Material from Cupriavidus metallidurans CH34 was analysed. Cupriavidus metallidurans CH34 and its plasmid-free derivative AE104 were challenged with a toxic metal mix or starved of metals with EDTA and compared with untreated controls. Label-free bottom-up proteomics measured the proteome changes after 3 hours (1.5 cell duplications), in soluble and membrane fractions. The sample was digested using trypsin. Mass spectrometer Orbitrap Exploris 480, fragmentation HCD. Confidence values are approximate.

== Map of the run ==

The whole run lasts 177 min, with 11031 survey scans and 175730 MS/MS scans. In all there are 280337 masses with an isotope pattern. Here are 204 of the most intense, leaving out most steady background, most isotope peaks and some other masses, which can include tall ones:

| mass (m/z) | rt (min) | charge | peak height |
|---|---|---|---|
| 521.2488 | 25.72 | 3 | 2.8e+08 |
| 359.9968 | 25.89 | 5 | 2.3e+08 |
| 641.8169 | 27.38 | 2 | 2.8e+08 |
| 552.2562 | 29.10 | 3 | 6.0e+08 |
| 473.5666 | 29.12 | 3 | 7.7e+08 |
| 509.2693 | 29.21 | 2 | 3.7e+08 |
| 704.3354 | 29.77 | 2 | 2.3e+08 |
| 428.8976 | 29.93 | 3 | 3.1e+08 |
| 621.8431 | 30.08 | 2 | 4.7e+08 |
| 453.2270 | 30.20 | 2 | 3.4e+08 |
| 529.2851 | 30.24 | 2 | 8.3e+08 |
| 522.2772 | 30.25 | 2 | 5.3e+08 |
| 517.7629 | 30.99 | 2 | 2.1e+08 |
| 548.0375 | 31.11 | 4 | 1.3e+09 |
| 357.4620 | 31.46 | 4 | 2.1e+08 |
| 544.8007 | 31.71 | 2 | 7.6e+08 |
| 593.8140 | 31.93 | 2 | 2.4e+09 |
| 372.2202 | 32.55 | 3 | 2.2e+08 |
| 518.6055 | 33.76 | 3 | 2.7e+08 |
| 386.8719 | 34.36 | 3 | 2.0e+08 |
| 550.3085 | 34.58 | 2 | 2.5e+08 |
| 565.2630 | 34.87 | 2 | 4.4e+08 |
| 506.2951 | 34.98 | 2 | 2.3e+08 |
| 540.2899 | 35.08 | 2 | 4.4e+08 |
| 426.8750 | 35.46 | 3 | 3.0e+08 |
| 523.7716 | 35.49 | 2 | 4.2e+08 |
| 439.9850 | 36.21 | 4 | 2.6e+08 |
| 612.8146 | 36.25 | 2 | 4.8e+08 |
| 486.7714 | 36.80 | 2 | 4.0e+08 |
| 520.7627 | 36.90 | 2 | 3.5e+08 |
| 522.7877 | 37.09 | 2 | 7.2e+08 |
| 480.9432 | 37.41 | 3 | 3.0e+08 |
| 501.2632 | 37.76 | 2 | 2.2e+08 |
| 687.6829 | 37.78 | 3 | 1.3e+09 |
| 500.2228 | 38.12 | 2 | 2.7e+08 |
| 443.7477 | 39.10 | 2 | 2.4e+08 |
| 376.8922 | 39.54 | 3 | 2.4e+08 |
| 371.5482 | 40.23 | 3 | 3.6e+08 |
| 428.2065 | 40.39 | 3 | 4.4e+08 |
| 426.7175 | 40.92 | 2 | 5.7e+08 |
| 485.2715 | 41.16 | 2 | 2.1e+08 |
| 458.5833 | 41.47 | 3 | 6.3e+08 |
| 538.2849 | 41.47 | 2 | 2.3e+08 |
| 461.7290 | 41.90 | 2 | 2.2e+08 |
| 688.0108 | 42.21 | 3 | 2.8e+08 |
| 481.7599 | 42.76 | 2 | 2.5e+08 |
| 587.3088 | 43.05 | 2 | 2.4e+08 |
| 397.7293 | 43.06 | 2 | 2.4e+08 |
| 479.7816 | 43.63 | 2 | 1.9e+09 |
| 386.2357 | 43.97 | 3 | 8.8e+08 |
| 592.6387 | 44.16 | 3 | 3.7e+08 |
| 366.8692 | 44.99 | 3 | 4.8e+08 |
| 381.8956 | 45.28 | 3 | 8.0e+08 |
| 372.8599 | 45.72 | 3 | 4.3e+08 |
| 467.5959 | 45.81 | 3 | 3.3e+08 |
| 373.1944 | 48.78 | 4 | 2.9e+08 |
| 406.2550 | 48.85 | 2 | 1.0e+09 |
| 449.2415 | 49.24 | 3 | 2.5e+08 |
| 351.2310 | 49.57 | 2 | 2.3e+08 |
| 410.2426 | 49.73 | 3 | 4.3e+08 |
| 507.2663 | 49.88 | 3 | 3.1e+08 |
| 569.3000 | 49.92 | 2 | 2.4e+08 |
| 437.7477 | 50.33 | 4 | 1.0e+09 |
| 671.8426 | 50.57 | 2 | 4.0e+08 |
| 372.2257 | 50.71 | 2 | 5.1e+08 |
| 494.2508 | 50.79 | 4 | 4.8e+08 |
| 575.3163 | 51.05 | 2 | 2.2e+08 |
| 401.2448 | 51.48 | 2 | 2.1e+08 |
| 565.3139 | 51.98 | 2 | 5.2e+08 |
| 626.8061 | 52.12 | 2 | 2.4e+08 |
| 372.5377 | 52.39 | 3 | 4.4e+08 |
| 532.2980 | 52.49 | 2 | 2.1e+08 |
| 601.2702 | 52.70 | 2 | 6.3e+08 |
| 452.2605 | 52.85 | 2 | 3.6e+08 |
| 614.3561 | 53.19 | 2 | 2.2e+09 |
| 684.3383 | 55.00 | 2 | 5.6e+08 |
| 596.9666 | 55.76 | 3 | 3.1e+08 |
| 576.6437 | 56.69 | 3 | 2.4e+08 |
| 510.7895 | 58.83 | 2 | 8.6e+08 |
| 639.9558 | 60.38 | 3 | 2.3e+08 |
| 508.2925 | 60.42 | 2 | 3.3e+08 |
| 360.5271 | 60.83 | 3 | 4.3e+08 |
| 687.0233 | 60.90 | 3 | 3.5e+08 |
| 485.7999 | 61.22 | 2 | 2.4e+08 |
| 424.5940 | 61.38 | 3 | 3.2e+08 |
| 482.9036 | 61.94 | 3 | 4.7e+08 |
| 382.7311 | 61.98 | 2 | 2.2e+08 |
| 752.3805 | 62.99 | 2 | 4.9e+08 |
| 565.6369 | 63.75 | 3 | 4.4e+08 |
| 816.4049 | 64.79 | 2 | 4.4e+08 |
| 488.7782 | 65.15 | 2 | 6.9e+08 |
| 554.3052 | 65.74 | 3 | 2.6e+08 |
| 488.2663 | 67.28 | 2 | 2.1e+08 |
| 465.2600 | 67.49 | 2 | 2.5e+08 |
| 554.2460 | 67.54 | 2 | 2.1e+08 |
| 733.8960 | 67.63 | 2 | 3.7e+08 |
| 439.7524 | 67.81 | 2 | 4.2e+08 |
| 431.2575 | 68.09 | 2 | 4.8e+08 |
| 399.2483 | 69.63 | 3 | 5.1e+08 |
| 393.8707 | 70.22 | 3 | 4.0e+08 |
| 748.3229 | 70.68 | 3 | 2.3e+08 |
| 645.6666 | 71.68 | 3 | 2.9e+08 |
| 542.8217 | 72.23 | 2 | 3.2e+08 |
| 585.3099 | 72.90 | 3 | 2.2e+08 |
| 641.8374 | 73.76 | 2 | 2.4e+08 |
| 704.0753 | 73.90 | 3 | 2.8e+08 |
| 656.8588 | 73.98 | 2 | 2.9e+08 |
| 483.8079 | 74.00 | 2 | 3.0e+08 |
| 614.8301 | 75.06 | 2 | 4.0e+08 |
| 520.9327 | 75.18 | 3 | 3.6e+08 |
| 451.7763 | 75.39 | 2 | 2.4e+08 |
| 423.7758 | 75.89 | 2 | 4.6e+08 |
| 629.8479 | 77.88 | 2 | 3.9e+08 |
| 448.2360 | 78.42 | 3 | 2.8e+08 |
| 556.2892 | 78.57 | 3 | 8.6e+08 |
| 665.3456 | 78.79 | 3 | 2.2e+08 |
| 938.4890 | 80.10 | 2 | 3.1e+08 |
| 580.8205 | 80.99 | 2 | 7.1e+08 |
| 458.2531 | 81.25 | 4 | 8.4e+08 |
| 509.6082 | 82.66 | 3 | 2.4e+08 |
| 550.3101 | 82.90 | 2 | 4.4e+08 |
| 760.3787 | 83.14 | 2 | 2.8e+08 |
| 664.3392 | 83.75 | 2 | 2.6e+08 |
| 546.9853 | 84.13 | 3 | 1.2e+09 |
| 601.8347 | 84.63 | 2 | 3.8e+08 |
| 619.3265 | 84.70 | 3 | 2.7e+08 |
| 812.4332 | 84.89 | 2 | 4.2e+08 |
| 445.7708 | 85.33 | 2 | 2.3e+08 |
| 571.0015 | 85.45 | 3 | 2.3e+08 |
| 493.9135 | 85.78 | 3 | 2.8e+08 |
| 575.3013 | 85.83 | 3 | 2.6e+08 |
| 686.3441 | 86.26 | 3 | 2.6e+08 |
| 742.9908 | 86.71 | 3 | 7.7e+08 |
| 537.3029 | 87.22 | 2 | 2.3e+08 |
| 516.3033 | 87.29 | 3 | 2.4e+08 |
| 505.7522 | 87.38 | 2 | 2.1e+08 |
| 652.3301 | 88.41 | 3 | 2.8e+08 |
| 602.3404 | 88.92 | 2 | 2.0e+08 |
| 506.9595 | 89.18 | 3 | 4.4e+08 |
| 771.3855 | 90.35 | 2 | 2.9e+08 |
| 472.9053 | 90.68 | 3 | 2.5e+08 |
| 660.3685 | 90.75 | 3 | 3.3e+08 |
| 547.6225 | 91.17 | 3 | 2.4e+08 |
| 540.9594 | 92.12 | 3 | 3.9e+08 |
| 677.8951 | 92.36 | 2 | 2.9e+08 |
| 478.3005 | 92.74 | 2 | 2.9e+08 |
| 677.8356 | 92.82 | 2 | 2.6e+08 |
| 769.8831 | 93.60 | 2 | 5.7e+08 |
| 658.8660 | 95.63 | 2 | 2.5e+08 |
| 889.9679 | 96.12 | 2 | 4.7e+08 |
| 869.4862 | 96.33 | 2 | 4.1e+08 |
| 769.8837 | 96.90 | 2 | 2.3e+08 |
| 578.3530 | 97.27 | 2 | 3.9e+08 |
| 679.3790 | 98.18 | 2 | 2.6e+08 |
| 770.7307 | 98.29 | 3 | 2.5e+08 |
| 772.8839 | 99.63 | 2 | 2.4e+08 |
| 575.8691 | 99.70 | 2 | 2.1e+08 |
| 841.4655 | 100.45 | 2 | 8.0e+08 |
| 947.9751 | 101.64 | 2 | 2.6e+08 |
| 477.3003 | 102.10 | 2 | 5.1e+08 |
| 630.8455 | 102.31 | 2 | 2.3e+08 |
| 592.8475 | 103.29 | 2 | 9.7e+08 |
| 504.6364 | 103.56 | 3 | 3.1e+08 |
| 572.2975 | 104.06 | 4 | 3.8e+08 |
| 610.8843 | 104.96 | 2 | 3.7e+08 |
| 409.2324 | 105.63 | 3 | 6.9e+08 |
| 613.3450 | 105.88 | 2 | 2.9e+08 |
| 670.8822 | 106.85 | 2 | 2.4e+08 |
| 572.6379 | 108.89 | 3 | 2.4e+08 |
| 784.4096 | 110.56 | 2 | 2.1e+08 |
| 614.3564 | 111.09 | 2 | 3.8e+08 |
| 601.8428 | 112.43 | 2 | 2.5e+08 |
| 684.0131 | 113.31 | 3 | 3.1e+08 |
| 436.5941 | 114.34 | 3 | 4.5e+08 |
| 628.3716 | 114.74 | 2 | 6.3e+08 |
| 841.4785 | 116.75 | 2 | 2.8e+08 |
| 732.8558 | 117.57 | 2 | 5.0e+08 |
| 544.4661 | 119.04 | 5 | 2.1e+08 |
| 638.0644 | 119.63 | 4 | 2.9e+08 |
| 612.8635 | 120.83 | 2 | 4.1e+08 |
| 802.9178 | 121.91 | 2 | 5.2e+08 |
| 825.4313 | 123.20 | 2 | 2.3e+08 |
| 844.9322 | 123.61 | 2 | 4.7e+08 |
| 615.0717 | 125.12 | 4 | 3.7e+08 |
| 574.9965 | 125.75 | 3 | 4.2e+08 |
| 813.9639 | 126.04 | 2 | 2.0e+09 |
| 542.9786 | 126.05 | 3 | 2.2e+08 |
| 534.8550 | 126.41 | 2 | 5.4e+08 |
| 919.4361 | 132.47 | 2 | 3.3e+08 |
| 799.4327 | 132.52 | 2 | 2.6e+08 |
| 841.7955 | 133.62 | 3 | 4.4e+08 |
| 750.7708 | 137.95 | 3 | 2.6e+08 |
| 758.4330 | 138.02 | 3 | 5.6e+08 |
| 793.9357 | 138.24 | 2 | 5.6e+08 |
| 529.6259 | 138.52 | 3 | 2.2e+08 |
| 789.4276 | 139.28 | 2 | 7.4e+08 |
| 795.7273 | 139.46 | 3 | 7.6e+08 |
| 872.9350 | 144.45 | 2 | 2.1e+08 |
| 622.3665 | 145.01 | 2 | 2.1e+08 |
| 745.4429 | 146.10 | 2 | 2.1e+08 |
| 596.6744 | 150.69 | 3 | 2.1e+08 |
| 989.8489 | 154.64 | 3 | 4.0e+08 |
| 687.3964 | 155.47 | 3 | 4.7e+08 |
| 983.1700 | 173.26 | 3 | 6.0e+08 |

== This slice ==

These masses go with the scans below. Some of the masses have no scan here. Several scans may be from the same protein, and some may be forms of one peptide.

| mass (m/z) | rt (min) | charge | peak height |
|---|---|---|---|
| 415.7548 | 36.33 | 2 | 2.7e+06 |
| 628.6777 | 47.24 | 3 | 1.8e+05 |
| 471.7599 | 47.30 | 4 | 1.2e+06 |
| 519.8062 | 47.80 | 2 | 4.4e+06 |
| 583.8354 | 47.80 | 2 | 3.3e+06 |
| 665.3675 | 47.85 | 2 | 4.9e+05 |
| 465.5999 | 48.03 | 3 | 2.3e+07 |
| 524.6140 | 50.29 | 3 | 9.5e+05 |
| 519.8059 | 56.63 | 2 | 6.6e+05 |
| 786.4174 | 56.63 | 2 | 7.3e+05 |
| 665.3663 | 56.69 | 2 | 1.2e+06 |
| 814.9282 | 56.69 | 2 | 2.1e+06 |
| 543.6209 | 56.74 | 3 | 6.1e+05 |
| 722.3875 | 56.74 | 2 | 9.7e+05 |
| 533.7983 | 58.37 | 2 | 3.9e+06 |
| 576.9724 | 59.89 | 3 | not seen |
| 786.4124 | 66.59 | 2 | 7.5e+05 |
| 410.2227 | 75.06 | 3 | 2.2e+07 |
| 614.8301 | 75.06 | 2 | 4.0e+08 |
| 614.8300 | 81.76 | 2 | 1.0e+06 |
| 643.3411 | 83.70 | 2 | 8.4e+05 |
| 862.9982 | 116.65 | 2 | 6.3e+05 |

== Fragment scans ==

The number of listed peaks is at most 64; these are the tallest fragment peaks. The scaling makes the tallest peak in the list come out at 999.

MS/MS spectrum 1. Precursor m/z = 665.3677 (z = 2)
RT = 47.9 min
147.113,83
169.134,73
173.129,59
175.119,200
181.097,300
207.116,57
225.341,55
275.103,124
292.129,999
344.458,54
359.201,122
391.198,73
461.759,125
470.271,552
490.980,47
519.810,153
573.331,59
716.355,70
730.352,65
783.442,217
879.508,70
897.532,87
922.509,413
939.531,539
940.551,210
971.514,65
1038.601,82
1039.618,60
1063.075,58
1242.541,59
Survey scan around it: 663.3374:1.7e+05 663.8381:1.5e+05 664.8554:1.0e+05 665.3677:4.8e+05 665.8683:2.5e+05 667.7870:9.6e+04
Ion assignments: [(175.12, "y1"), (275.10, "b2-NH3"), (292.13, "b2"), (359.20, "y3"), (391.20, "b3"), (461.76, "y8-NH3++"), (470.27, "y8++"), (519.81, "y9++"), (716.36, "b6"), (922.51, "y8-NH3"), (939.53, "y8"), (971.51, "b8"), (1038.60, "y9")]
Proposed peptides: {"YQVPVEVRPSR": 0.99}

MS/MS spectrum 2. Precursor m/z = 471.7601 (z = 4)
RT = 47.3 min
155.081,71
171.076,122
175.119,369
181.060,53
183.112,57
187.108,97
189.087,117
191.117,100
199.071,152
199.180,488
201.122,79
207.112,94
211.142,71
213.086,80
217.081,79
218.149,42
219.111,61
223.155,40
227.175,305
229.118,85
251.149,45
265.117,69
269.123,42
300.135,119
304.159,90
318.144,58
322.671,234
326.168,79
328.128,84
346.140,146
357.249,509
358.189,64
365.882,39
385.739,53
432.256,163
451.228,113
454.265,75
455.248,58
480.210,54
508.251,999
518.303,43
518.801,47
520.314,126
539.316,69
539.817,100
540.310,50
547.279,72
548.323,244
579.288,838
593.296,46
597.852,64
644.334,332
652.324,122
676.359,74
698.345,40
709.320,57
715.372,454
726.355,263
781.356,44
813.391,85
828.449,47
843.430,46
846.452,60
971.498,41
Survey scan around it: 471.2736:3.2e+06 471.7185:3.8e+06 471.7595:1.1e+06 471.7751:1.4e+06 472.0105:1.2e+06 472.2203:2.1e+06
Ion assignments: [(175.12, "y1"), (365.88, "y9+++"), (385.74, "y6++"), (539.32, "y9-H2O++"), (539.82, "y9-NH3++"), (548.32, "y9++"), (597.85, "y10++"), (676.36, "b13-H2O++"), (846.45, "b16-H2O++")]
Proposed peptides: {"VGGANYQVPVEVRPSRR": 0.90}
Probable co-eluting peptide: ESFAGFER/2 at m/z 471.72, with b2 217.08, y2 304.16, y3 451.23, y4 508.25, y5 579.29, y6 726.36, y7 813.39

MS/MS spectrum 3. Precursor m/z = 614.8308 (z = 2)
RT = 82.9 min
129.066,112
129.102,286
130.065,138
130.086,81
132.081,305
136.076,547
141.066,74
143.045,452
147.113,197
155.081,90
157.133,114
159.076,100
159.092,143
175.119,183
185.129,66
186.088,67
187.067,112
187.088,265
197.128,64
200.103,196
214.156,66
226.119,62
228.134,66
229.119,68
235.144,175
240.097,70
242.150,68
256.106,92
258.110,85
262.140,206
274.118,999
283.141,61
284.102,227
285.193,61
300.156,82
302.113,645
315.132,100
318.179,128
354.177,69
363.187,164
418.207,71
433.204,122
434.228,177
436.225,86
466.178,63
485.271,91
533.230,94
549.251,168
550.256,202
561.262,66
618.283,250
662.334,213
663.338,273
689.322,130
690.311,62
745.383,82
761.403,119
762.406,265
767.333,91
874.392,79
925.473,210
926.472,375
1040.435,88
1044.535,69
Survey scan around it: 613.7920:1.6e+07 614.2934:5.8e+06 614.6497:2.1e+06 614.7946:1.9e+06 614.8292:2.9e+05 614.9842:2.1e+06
Ion assignments: [(157.13, "a2"), (175.12, "y1"), (185.13, "b2"), (214.16, "a3"), (242.15, "b3"), (745.38, "y7"), (1044.54, "y10")]
Proposed peptides: {"LAGELLEAAEGR": 0.90}
Probable co-eluting peptide: DWYVIDATDK/2 at m/z 613.29, with y1 147.11, y2 262.14, b2 302.11, y3 363.19, y4 434.23, y5 549.25, y6 662.33, y7 761.40

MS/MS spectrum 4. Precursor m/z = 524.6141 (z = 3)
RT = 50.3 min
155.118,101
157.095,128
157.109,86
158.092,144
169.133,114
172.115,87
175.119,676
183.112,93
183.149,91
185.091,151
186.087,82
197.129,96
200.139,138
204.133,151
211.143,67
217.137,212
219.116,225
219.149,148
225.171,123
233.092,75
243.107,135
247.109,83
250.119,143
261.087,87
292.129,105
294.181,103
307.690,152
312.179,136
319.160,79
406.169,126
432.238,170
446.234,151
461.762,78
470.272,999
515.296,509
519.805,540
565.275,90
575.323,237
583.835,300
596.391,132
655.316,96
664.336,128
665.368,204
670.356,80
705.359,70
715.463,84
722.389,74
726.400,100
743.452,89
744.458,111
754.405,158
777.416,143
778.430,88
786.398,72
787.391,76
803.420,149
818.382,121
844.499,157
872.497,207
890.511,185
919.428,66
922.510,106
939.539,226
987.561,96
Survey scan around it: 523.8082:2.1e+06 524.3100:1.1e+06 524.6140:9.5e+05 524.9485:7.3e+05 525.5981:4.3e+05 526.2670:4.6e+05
Against scan 1, the neutral mass is about 242.10 Da heavier. The peaks in common include that scan's y1, y8, y8++ and y9++.
Ion assignments: [(157.11, "y1-H2O"), (158.09, "y1-NH3"), (169.13, "int. VP-CO"), (175.12, "y1"), (185.09, "int. PS"), (186.09, "int. AN"), (197.13, "int. VP"), (243.11, "b3"), (292.13, "int. YQ"), (307.69, "y5++"), (406.17, "b4"), (461.76, "y8-NH3++"), (470.27, "y8++"), (515.30, "y4"), (519.81, "y9++"), (575.32, "y10-NH3++"), (583.84, "y10++"), (665.37, "y11++"), (722.39, "y12++"), (922.51, "y8-NH3"), (939.54, "y8")]
Proposed peptides: {"GANYQVPVEVRPSR": 0.99}

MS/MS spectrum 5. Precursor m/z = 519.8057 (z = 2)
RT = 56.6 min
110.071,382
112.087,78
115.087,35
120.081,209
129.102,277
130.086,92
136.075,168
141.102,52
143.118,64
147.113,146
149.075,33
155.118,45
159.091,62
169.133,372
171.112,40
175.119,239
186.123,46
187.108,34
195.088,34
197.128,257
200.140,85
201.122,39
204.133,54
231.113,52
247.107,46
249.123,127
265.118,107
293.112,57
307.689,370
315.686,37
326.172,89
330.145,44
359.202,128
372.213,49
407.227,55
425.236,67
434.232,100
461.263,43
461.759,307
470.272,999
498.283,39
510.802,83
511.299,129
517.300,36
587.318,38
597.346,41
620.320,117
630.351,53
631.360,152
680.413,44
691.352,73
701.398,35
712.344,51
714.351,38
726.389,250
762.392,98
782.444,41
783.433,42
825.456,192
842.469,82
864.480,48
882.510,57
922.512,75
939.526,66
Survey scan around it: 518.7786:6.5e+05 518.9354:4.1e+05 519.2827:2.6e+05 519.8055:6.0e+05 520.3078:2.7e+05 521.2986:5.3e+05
Against scan 1, this peptide measures about 291.12 Da lighter. Recurring here: scan 1's y1, y3, y8 and y8++. Shifted by that mass: scan 1's b6 to 425.24 (b4 here).
Ion assignments: [(112.09, "imm. R-NH3"), (169.13, "a2"), (175.12, "y1"), (197.13, "b2"), (307.69, "y5++"), (326.17, "int. PVE"), (359.20, "y3"), (372.21, "y6++"), (407.23, "b4-H2O"), (425.24, "b4"), (461.26, "y8-H2O++"), (461.76, "y8-NH3++"), (470.27, "y8++"), (498.28, "y4-NH3"), (510.80, "prec-H2O++"), (511.30, "prec-NH3++"), (597.35, "y5-NH3"), (680.41, "b6"), (726.39, "y6-NH3"), (825.46, "y7-NH3"), (842.47, "y7"), (864.48, "b8"), (922.51, "y8-NH3"), (939.53, "y8")]
Proposed peptides: {"VPVEVRPSR": 0.99}

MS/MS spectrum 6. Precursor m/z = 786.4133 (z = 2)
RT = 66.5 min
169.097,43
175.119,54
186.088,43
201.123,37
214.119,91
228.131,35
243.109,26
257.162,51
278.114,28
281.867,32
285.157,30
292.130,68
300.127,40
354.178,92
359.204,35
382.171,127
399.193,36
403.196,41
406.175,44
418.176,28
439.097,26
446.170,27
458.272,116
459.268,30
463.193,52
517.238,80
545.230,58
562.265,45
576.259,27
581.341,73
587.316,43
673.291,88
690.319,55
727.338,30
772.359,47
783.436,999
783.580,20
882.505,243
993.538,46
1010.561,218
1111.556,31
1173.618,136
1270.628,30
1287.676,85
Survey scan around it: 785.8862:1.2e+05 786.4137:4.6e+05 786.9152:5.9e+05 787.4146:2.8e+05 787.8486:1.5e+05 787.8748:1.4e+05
Ion assignments: [(186.09, "int. AN"), (214.12, "b3"), (243.11, "int. GAN"), (257.16, "a4"), (278.11, "int. NY"), (285.16, "b4"), (292.13, "int. YQ"), (359.20, "y3"), (382.17, "b5-NH3"), (399.19, "b5"), (406.18, "int. NYQ"), (458.27, "y4"), (545.23, "b6-NH3"), (562.27, "b6"), (581.34, "int. PVEVR"), (587.32, "y5"), (673.29, "b7-NH3"), (690.32, "b7"), (772.36, "b8-NH3"), (783.44, "y7"), (882.51, "y8"), (993.54, "y9-NH3"), (1010.56, "y9"), (1173.62, "y10"), (1270.63, "y11-NH3"), (1287.68, "y11")]
Proposed peptides: {"VGGANYQVPVEVRPS": 0.99}

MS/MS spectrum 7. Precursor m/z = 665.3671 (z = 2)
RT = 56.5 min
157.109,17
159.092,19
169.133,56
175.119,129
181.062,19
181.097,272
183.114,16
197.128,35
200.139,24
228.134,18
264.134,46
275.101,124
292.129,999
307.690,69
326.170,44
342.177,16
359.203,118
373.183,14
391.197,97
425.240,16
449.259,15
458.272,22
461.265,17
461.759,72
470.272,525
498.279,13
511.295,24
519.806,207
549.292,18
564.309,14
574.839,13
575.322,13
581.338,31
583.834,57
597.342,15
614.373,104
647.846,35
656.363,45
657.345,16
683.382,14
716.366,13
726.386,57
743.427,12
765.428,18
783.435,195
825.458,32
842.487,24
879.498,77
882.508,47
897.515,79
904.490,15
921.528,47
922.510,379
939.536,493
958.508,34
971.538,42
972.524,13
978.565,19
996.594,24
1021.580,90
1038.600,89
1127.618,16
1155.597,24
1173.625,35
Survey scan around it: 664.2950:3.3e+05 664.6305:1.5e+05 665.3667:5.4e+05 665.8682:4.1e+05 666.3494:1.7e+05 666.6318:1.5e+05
Same precursor as scan 1, but 9 min later. Recurring here: scan 1's b3, b6, y1, y3, y8, y8++, y9 and y9++.
Ion assignments: [(157.11, "y1-H2O"), (169.13, "int. VP-CO"), (175.12, "y1"), (197.13, "int. VP"), (200.14, "int. QV-CO"), (228.13, "int. QV"), (264.13, "a2"), (275.10, "b2-NH3"), (292.13, "b2"), (307.69, "y5++"), (326.17, "int. PVE"), (342.18, "y3-NH3"), (359.20, "y3"), (373.18, "b3-H2O"), (391.20, "b3"), (425.24, "int. VPVE"), (461.27, "y8-H2O++"), (461.76, "y8-NH3++"), (470.27, "y8++"), (498.28, "y4-NH3"), (511.30, "y9-NH3++"), (519.81, "y9++"), (575.32, "y10-NH3++"), (581.34, "int. PVEVR"), (583.83, "y10++"), (597.34, "y5-NH3"), (614.37, "y5"), (656.36, "prec-H2O++"), (716.37, "b6"), (726.39, "y6-NH3"), (825.46, "y7-NH3"), (842.49, "y7"), (921.53, "y8-H2O"), (922.51, "y8-NH3"), (939.54, "y8"), (971.54, "b8"), (1021.58, "y9-NH3"), (1038.60, "y9")]
Proposed peptides: {"YQVPVEVRPSR": 0.99}

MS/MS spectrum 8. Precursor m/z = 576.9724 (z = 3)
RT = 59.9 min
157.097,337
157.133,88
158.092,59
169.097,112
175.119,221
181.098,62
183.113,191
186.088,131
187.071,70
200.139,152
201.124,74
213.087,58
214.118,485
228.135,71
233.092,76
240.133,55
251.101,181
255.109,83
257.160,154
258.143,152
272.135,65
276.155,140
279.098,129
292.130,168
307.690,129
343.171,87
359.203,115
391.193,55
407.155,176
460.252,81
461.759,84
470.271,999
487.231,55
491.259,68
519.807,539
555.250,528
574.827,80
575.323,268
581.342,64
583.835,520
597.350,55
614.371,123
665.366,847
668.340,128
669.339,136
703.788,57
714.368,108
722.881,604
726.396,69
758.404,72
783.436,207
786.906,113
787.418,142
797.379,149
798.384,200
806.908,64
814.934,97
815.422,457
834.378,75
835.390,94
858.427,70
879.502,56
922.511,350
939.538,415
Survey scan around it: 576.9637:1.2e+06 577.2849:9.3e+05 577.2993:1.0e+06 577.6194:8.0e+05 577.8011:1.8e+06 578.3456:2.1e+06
Against scan 4, this peptide measures about 157.07 Da heavier. Recurring here: that scan's y1, y5++, y8, y8++, y9++, y10++ and y11++.
Ion assignments: [(157.10, "b2"), (158.09, "y1-NH3"), (175.12, "y1"), (186.09, "int. GGA"), (187.07, "int. AN[+0.9840]"), (200.14, "int. QV-CO"), (214.12, "b3"), (228.14, "int. QV"), (251.10, "int. N[+0.9840]Y-CO"), (279.10, "int. N[+0.9840]Y"), (292.13, "int. YQ"), (307.69, "y5++"), (359.20, "y3"), (407.16, "int. N[+0.9840]YQ"), (461.76, "y8-NH3++"), (470.27, "y8++"), (519.81, "y9++"), (574.83, "y10-H2O++"), (575.32, "y10-NH3++"), (581.34, "int. PVEVR"), (583.84, "y10++"), (597.35, "y5-NH3"), (614.37, "y5"), (665.37, "y11++"), (714.37, "y12-NH3++"), (722.88, "y12++"), (726.40, "y6-NH3"), (758.40, "y13++"), (786.91, "y14++"), (806.91, "y15-NH3++"), (815.42, "y15++"), (922.51, "y8-NH3"), (939.54, "y8")]
Proposed peptides: {"VGGAN[+0.9840]YQVPVEVRPSR": 0.99}

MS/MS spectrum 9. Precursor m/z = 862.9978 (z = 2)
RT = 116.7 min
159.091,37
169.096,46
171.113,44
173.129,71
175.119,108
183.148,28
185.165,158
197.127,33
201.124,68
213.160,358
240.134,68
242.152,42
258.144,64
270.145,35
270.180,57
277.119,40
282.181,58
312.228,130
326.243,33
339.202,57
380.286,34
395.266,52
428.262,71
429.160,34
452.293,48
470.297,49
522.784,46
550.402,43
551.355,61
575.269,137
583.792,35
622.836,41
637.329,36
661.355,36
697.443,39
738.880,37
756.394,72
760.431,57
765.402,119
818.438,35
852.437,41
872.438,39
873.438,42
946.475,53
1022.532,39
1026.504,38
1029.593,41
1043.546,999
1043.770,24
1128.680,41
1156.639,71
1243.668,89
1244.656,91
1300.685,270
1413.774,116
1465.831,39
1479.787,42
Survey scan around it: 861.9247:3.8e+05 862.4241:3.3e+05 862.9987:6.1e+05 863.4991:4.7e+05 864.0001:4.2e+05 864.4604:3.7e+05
Ion assignments: [(171.11, "int. LG"), (173.13, "int. SL-CO"), (175.12, "y1"), (185.17, "a2"), (201.12, "int. SL"), (213.16, "b2"), (240.13, "int. LGS-H2O"), (258.14, "int. LGS"), (270.18, "int. VLG"), (312.23, "b3"), (326.24, "int. LVL"), (551.36, "b6-H2O"), (760.43, "y7"), (1043.55, "y10"), (1156.64, "y11"), (1243.67, "y12"), (1300.69, "y13"), (1413.77, "y14")]
Proposed peptides: {"VLVLGSLPGEVSLAQSR": 0.99}

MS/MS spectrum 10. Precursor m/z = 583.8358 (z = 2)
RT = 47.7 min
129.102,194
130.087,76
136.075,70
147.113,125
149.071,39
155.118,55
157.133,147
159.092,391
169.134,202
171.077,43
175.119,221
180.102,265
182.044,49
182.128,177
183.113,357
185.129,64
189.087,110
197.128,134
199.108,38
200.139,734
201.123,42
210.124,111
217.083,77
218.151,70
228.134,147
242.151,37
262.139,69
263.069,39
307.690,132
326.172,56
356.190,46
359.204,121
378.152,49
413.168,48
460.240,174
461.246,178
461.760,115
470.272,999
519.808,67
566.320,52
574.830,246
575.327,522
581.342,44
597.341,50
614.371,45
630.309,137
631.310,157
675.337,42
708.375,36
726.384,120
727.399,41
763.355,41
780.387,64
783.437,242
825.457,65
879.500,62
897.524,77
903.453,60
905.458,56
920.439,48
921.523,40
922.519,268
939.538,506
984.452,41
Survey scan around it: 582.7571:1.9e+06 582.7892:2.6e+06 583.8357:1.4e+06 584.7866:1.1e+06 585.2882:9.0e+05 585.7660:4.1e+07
Compared with scan 5, the neutral mass is about 128.06 Da heavier. Recurring here: scan 5's y1, y3, y5++, y8 and y8++.
Ion assignments: [(169.13, "int. VP-CO"), (175.12, "y1"), (197.13, "int. VP"), (200.14, "a2"), (210.12, "b2-H2O"), (228.13, "b2"), (307.69, "y5++"), (326.17, "int. PVE"), (359.20, "y3"), (461.76, "y8-NH3++"), (470.27, "y8++"), (519.81, "y9++"), (574.83, "prec-H2O++"), (575.33, "prec-NH3++"), (581.34, "int. PVEVR"), (597.34, "y5-NH3"), (614.37, "y5"), (726.38, "y6-NH3"), (825.46, "y7-NH3"), (921.52, "y8-H2O"), (939.54, "y8")]
Proposed peptides: {"QVPVEVRPSR": 0.98}

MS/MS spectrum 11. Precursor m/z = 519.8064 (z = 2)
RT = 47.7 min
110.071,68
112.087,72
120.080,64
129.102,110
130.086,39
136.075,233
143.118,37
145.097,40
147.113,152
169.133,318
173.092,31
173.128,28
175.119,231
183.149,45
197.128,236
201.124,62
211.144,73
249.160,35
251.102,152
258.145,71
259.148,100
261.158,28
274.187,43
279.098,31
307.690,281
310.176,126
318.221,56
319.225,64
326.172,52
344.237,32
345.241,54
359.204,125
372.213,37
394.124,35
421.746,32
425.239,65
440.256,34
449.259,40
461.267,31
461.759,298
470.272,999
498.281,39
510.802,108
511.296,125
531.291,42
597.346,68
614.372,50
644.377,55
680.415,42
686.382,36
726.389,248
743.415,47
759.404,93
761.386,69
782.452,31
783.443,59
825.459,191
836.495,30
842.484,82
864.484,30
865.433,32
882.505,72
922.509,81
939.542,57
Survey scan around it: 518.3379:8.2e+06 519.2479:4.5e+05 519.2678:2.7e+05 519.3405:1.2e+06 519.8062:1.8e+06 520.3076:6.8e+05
Same precursor as scan 5, but 9 min earlier. The peaks in common include scan 5's b6, y1, y3, y5++, y6++, y7, y8 and y8++.
Ion assignments: [(112.09, "imm. R-NH3"), (169.13, "a2"), (175.12, "y1"), (197.13, "b2"), (307.69, "y5++"), (326.17, "int. PVE"), (359.20, "y3"), (372.21, "y6++"), (421.75, "y7++"), (425.24, "b4"), (461.27, "y8-H2O++"), (461.76, "y8-NH3++"), (470.27, "y8++"), (498.28, "y4-NH3"), (510.80, "prec-H2O++"), (511.30, "prec-NH3++"), (597.35, "y5-NH3"), (614.37, "y5"), (680.42, "b6"), (726.39, "y6-NH3"), (743.42, "y6"), (825.46, "y7-NH3"), (842.48, "y7"), (922.51, "y8-NH3"), (939.54, "y8")]
Proposed peptides: {"VPVEVRPSR": 0.99}

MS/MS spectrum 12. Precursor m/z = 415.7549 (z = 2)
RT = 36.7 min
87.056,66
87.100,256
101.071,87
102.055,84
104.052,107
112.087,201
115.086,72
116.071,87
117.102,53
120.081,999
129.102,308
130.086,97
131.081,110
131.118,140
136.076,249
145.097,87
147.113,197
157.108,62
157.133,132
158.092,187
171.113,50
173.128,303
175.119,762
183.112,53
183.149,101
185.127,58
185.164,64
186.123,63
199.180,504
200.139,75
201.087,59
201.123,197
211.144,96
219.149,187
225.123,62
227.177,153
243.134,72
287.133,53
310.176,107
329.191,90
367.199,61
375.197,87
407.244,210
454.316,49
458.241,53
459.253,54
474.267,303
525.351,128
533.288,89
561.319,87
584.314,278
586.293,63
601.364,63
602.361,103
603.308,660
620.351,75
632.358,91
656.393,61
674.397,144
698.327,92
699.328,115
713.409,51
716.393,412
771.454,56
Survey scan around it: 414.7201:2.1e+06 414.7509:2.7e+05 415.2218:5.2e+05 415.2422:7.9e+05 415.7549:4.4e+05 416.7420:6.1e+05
Ion assignments: [(104.05, "imm. M"), (112.09, "imm. R-NH3"), (157.11, "y1-H2O"), (158.09, "y1-NH3"), (175.12, "y1"), (219.15, "b4-NH3++"), (329.19, "y6-NH3++"), (407.24, "prec-NH3++"), (454.32, "b4"), (525.35, "b5"), (561.32, "y5"), (656.39, "b6"), (674.40, "y6")]
Proposed peptides: {"RLALAMR": 0.99}

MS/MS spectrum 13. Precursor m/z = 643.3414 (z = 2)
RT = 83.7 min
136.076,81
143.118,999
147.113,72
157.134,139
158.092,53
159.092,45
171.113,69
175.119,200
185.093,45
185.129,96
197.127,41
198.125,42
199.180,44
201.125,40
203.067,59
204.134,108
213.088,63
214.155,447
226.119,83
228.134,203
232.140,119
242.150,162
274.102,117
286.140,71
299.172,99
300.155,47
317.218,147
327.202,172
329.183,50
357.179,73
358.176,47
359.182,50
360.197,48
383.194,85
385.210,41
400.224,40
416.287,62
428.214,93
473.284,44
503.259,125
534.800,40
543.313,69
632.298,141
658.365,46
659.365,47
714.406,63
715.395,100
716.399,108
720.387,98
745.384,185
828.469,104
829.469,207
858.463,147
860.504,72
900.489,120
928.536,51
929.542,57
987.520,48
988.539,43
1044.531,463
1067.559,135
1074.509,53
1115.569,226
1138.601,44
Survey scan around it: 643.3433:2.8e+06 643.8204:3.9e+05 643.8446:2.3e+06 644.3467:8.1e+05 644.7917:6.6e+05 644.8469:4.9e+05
Relative to scan 3, the neutral mass is about 57.02 Da heavier. Shared peaks include scan 3's y1, y7 and y10. Moved by the same mass: that scan's b2 to 242.15, b3 to 299.17.
Ion assignments: [(143.12, "a1"), (158.09, "y1-NH3"), (171.11, "b1"), (175.12, "y1"), (214.16, "a2"), (232.14, "y2"), (242.15, "b2"), (299.17, "b3"), (300.16, "int. GEL"), (385.21, "int. LEAA"), (428.21, "b4"), (503.26, "y5"), (632.30, "y6"), (745.38, "y7"), (858.46, "y8"), (987.52, "y9"), (1044.53, "y10"), (1115.57, "y11")]
Proposed peptides: {"[+57.0215]-LAGELLEAAEGR": 0.85}

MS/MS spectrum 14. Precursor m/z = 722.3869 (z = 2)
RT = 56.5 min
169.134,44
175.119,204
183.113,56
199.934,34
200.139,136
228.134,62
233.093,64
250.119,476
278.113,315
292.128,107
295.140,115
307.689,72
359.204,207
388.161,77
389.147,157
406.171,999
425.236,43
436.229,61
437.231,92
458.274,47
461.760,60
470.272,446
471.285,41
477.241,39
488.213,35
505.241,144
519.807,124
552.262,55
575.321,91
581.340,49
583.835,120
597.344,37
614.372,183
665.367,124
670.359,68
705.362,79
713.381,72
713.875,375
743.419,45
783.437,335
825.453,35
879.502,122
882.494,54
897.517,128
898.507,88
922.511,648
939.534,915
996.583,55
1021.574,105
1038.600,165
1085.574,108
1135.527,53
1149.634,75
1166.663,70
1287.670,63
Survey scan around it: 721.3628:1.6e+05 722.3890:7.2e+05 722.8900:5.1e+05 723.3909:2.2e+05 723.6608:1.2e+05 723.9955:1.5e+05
Compared with scan 1, this peptide measures about 114.04 Da heavier. Shared peaks include that scan's y1, y3, y8, y8++, y9 and y9++. Moved by the same mass: scan 1's b2 to 406.17 (b3 here), b3 to 505.24 (b4 here), b8 to 1085.57 (b9 here).
Ion assignments: [(175.12, "y1"), (200.14, "int. QV-CO"), (228.13, "int. QV"), (250.12, "a2"), (278.11, "b2"), (292.13, "int. YQ"), (359.20, "y3"), (388.16, "b3-H2O"), (389.15, "b3-NH3"), (406.17, "b3"), (425.24, "int. VPVE"), (461.76, "y8-NH3++"), (470.27, "y8++"), (477.24, "a4"), (488.21, "b4-NH3"), (505.24, "b4"), (519.81, "y9++"), (575.32, "y10-NH3++"), (581.34, "int. PVEVR"), (583.84, "y10++"), (597.34, "y5-NH3"), (614.37, "y5"), (665.37, "y11++"), (713.38, "prec-H2O++"), (713.88, "prec-NH3++"), (743.42, "y6"), (825.45, "y7-NH3"), (922.51, "y8-NH3"), (939.53, "y8"), (1021.57, "y9-NH3"), (1038.60, "y9"), (1085.57, "b9"), (1149.63, "y10-NH3"), (1166.66, "y10")]
Proposed peptides: {"NYQVPVEVRPSR": 0.99}

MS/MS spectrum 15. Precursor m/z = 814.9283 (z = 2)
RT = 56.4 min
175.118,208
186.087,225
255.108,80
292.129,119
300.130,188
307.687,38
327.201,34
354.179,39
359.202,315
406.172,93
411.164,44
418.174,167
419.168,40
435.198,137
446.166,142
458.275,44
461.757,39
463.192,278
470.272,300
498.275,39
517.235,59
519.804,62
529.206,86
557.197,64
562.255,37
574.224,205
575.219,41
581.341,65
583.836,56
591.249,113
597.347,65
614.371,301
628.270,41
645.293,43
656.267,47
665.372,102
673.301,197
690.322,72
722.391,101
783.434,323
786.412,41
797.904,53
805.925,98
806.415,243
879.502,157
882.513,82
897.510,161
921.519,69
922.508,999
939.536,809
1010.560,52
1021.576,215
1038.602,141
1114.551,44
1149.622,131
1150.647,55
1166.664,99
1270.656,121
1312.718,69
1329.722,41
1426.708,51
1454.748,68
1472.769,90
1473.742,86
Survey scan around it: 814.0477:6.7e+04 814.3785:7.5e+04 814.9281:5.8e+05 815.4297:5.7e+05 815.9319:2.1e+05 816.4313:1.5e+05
Relative to scan 4, the neutral mass is about 57.02 Da heavier. Shared peaks include that scan's y1, y8, y8++, y9++, y10++, y11++ and y12++. Shifted by that mass: scan 4's b3 to 300.13 (b4 here), b4 to 463.19 (b5 here).
Ion assignments: [(175.12, "y1"), (186.09, "b3"), (292.13, "int. YQ"), (300.13, "b4"), (359.20, "y3"), (406.17, "int. NYQ"), (435.20, "a5"), (446.17, "b5-NH3"), (461.76, "y8-NH3++"), (463.19, "b5"), (470.27, "y8++"), (498.28, "y4-NH3"), (519.80, "y9++"), (574.22, "b6-NH3"), (581.34, "int. PVEVR"), (583.84, "y10++"), (591.25, "b6"), (597.35, "y5-NH3"), (614.37, "y5"), (665.37, "y11++"), (673.30, "b7-NH3"), (690.32, "b7"), (722.39, "y12++"), (786.41, "y14++"), (805.93, "prec-H2O++"), (806.42, "prec-NH3++"), (921.52, "y8-H2O"), (922.51, "y8-NH3"), (939.54, "y8"), (1021.58, "y9-NH3"), (1038.60, "y9"), (1114.55, "b11"), (1149.62, "y10-NH3"), (1166.66, "y10"), (1270.66, "b12"), (1312.72, "y11-NH3"), (1329.72, "y11"), (1454.75, "b14")]
Proposed peptides: {"GGANYQVPVEVRPSR": 0.99}

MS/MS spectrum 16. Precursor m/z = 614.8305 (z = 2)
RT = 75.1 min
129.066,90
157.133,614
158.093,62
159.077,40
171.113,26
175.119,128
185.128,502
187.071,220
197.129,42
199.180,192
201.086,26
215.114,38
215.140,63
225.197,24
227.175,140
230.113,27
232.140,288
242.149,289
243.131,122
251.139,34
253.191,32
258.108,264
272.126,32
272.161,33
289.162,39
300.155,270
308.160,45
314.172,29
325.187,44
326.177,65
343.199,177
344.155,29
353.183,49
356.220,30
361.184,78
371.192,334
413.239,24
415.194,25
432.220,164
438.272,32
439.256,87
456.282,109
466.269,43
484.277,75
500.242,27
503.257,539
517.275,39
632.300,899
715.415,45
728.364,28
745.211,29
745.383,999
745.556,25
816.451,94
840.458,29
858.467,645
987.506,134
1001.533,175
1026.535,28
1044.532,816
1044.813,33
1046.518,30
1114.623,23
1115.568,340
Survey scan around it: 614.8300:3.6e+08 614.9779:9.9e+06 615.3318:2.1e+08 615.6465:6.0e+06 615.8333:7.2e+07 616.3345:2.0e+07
The same precursor as scan 3, but 8 min earlier. The peaks in common include scan 3's b2, b3, y1, y7 and y10.
Ion assignments: [(129.07, "int. AG"), (157.13, "a2"), (158.09, "y1-NH3"), (159.08, "int. GE-CO"), (175.12, "y1"), (185.13, "b2"), (187.07, "int. GE"), (199.18, "int. LL-CO"), (201.09, "int. EA"), (215.11, "y2-NH3"), (215.14, "int. EL-CO"), (227.18, "int. LL"), (232.14, "y2"), (242.15, "b3"), (243.13, "int. EL"), (258.11, "int. AGE"), (272.13, "int. EAA"), (300.16, "int. GEL"), (314.17, "int. LEA"), (343.20, "a4"), (344.16, "y3-NH3"), (353.18, "b4-H2O"), (356.22, "int. ELL"), (361.18, "y3"), (371.19, "b4"), (413.24, "int. GELL"), (415.19, "y4-NH3"), (432.22, "y4"), (456.28, "a5"), (466.27, "b5-H2O"), (484.28, "b5"), (503.26, "y5"), (632.30, "y6"), (728.36, "y7-NH3"), (745.38, "y7"), (840.46, "y8-H2O"), (858.47, "y8"), (987.51, "y9"), (1044.53, "y10"), (1115.57, "y11")]
Proposed peptides: {"LAGELLEAAEGR": 0.99}

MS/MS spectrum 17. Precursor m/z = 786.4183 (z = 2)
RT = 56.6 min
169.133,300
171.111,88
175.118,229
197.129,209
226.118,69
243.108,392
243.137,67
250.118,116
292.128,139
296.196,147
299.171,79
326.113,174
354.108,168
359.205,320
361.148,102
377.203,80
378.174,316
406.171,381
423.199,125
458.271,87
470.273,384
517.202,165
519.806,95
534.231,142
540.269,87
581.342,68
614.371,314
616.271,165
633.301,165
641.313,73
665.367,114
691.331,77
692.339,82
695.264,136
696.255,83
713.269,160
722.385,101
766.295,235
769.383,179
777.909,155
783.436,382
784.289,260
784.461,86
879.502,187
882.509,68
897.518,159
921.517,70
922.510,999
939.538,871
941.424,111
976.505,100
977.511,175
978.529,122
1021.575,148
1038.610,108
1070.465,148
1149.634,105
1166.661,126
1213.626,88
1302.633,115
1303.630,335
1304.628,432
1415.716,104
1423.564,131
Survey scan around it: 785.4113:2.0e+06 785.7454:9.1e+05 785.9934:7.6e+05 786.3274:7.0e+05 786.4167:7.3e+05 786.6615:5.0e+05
Same neutral mass as scan 4, at another charge, but 6 min later. The peaks in common include that scan's b3, b4, y1, y8, y8++, y9++, y11++ and y12++.
Ion assignments: [(169.13, "int. VP-CO"), (175.12, "y1"), (197.13, "int. VP"), (243.11, "b3"), (292.13, "int. YQ"), (296.20, "int. VPV"), (359.21, "y3"), (378.17, "a4"), (406.17, "b4"), (470.27, "y8++"), (517.20, "b5-NH3"), (519.81, "y9++"), (534.23, "b5"), (581.34, "int. PVEVR"), (614.37, "y5"), (616.27, "b6-NH3"), (633.30, "b6"), (665.37, "y11++"), (722.39, "y12++"), (777.91, "prec-NH3++"), (921.52, "y8-H2O"), (922.51, "y8-NH3"), (939.54, "y8"), (941.42, "b9-NH3"), (1021.58, "y9-NH3"), (1038.61, "y9"), (1149.63, "y10-NH3"), (1166.66, "y10"), (1213.63, "b11")]
Proposed peptides: {"GANYQVPVEVRPSR": 0.99}

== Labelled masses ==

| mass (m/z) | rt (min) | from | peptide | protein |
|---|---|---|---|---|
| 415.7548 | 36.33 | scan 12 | RLALAMR | rpsG |
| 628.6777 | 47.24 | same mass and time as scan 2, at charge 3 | VGGANYQVPVEVRPSRR | rpsG |
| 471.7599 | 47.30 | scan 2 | VGGANYQVPVEVRPSRR | rpsG |
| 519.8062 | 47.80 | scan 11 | VPVEVRPSR | rpsG |
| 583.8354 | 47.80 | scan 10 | QVPVEVRPSR | rpsG |
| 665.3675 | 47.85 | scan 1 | YQVPVEVRPSR | rpsG |
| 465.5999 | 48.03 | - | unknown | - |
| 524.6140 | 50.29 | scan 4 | GANYQVPVEVRPSR | rpsG |
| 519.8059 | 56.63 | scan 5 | VPVEVRPSR | rpsG |
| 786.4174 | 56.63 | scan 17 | GANYQVPVEVRPSR | rpsG |
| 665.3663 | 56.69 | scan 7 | YQVPVEVRPSR | rpsG |
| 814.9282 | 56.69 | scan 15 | GGANYQVPVEVRPSR | rpsG |
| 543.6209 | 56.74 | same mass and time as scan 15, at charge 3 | GGANYQVPVEVRPSR | rpsG |
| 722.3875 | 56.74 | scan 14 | NYQVPVEVRPSR | rpsG |
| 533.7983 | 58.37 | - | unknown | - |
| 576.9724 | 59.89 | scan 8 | VGGAN[+0.9840]YQVPVEVRPSR | rpsG |
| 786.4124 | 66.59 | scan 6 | VGGANYQVPVEVRPS | rpsG |
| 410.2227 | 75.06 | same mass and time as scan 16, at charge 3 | LAGELLEAAEGR | rpsG |
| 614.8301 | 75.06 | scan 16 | LAGELLEAAEGR | rpsG |
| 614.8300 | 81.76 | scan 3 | LAGELLEAAEGR | rpsG |
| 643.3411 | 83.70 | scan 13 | [+57.0215]-LAGELLEAAEGR | rpsG |
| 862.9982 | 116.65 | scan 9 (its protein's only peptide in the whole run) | VLVLGSLPGEVSLAQSR | G:T/U mismatch-specific DNA glycosylase-like protein (Q1LKE4) (rests on one peptide) |

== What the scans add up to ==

- Scans 1, 2, 3, 4, 5, 6, 7, 8, 10, 11, 12, 13, 14, 15, 16 and 17: 11 peptides of Small ribosomal subunit protein uS7 (rpsG, Q1LI28). These scans cover residues 80-102 and 120-131 of its 156 residues.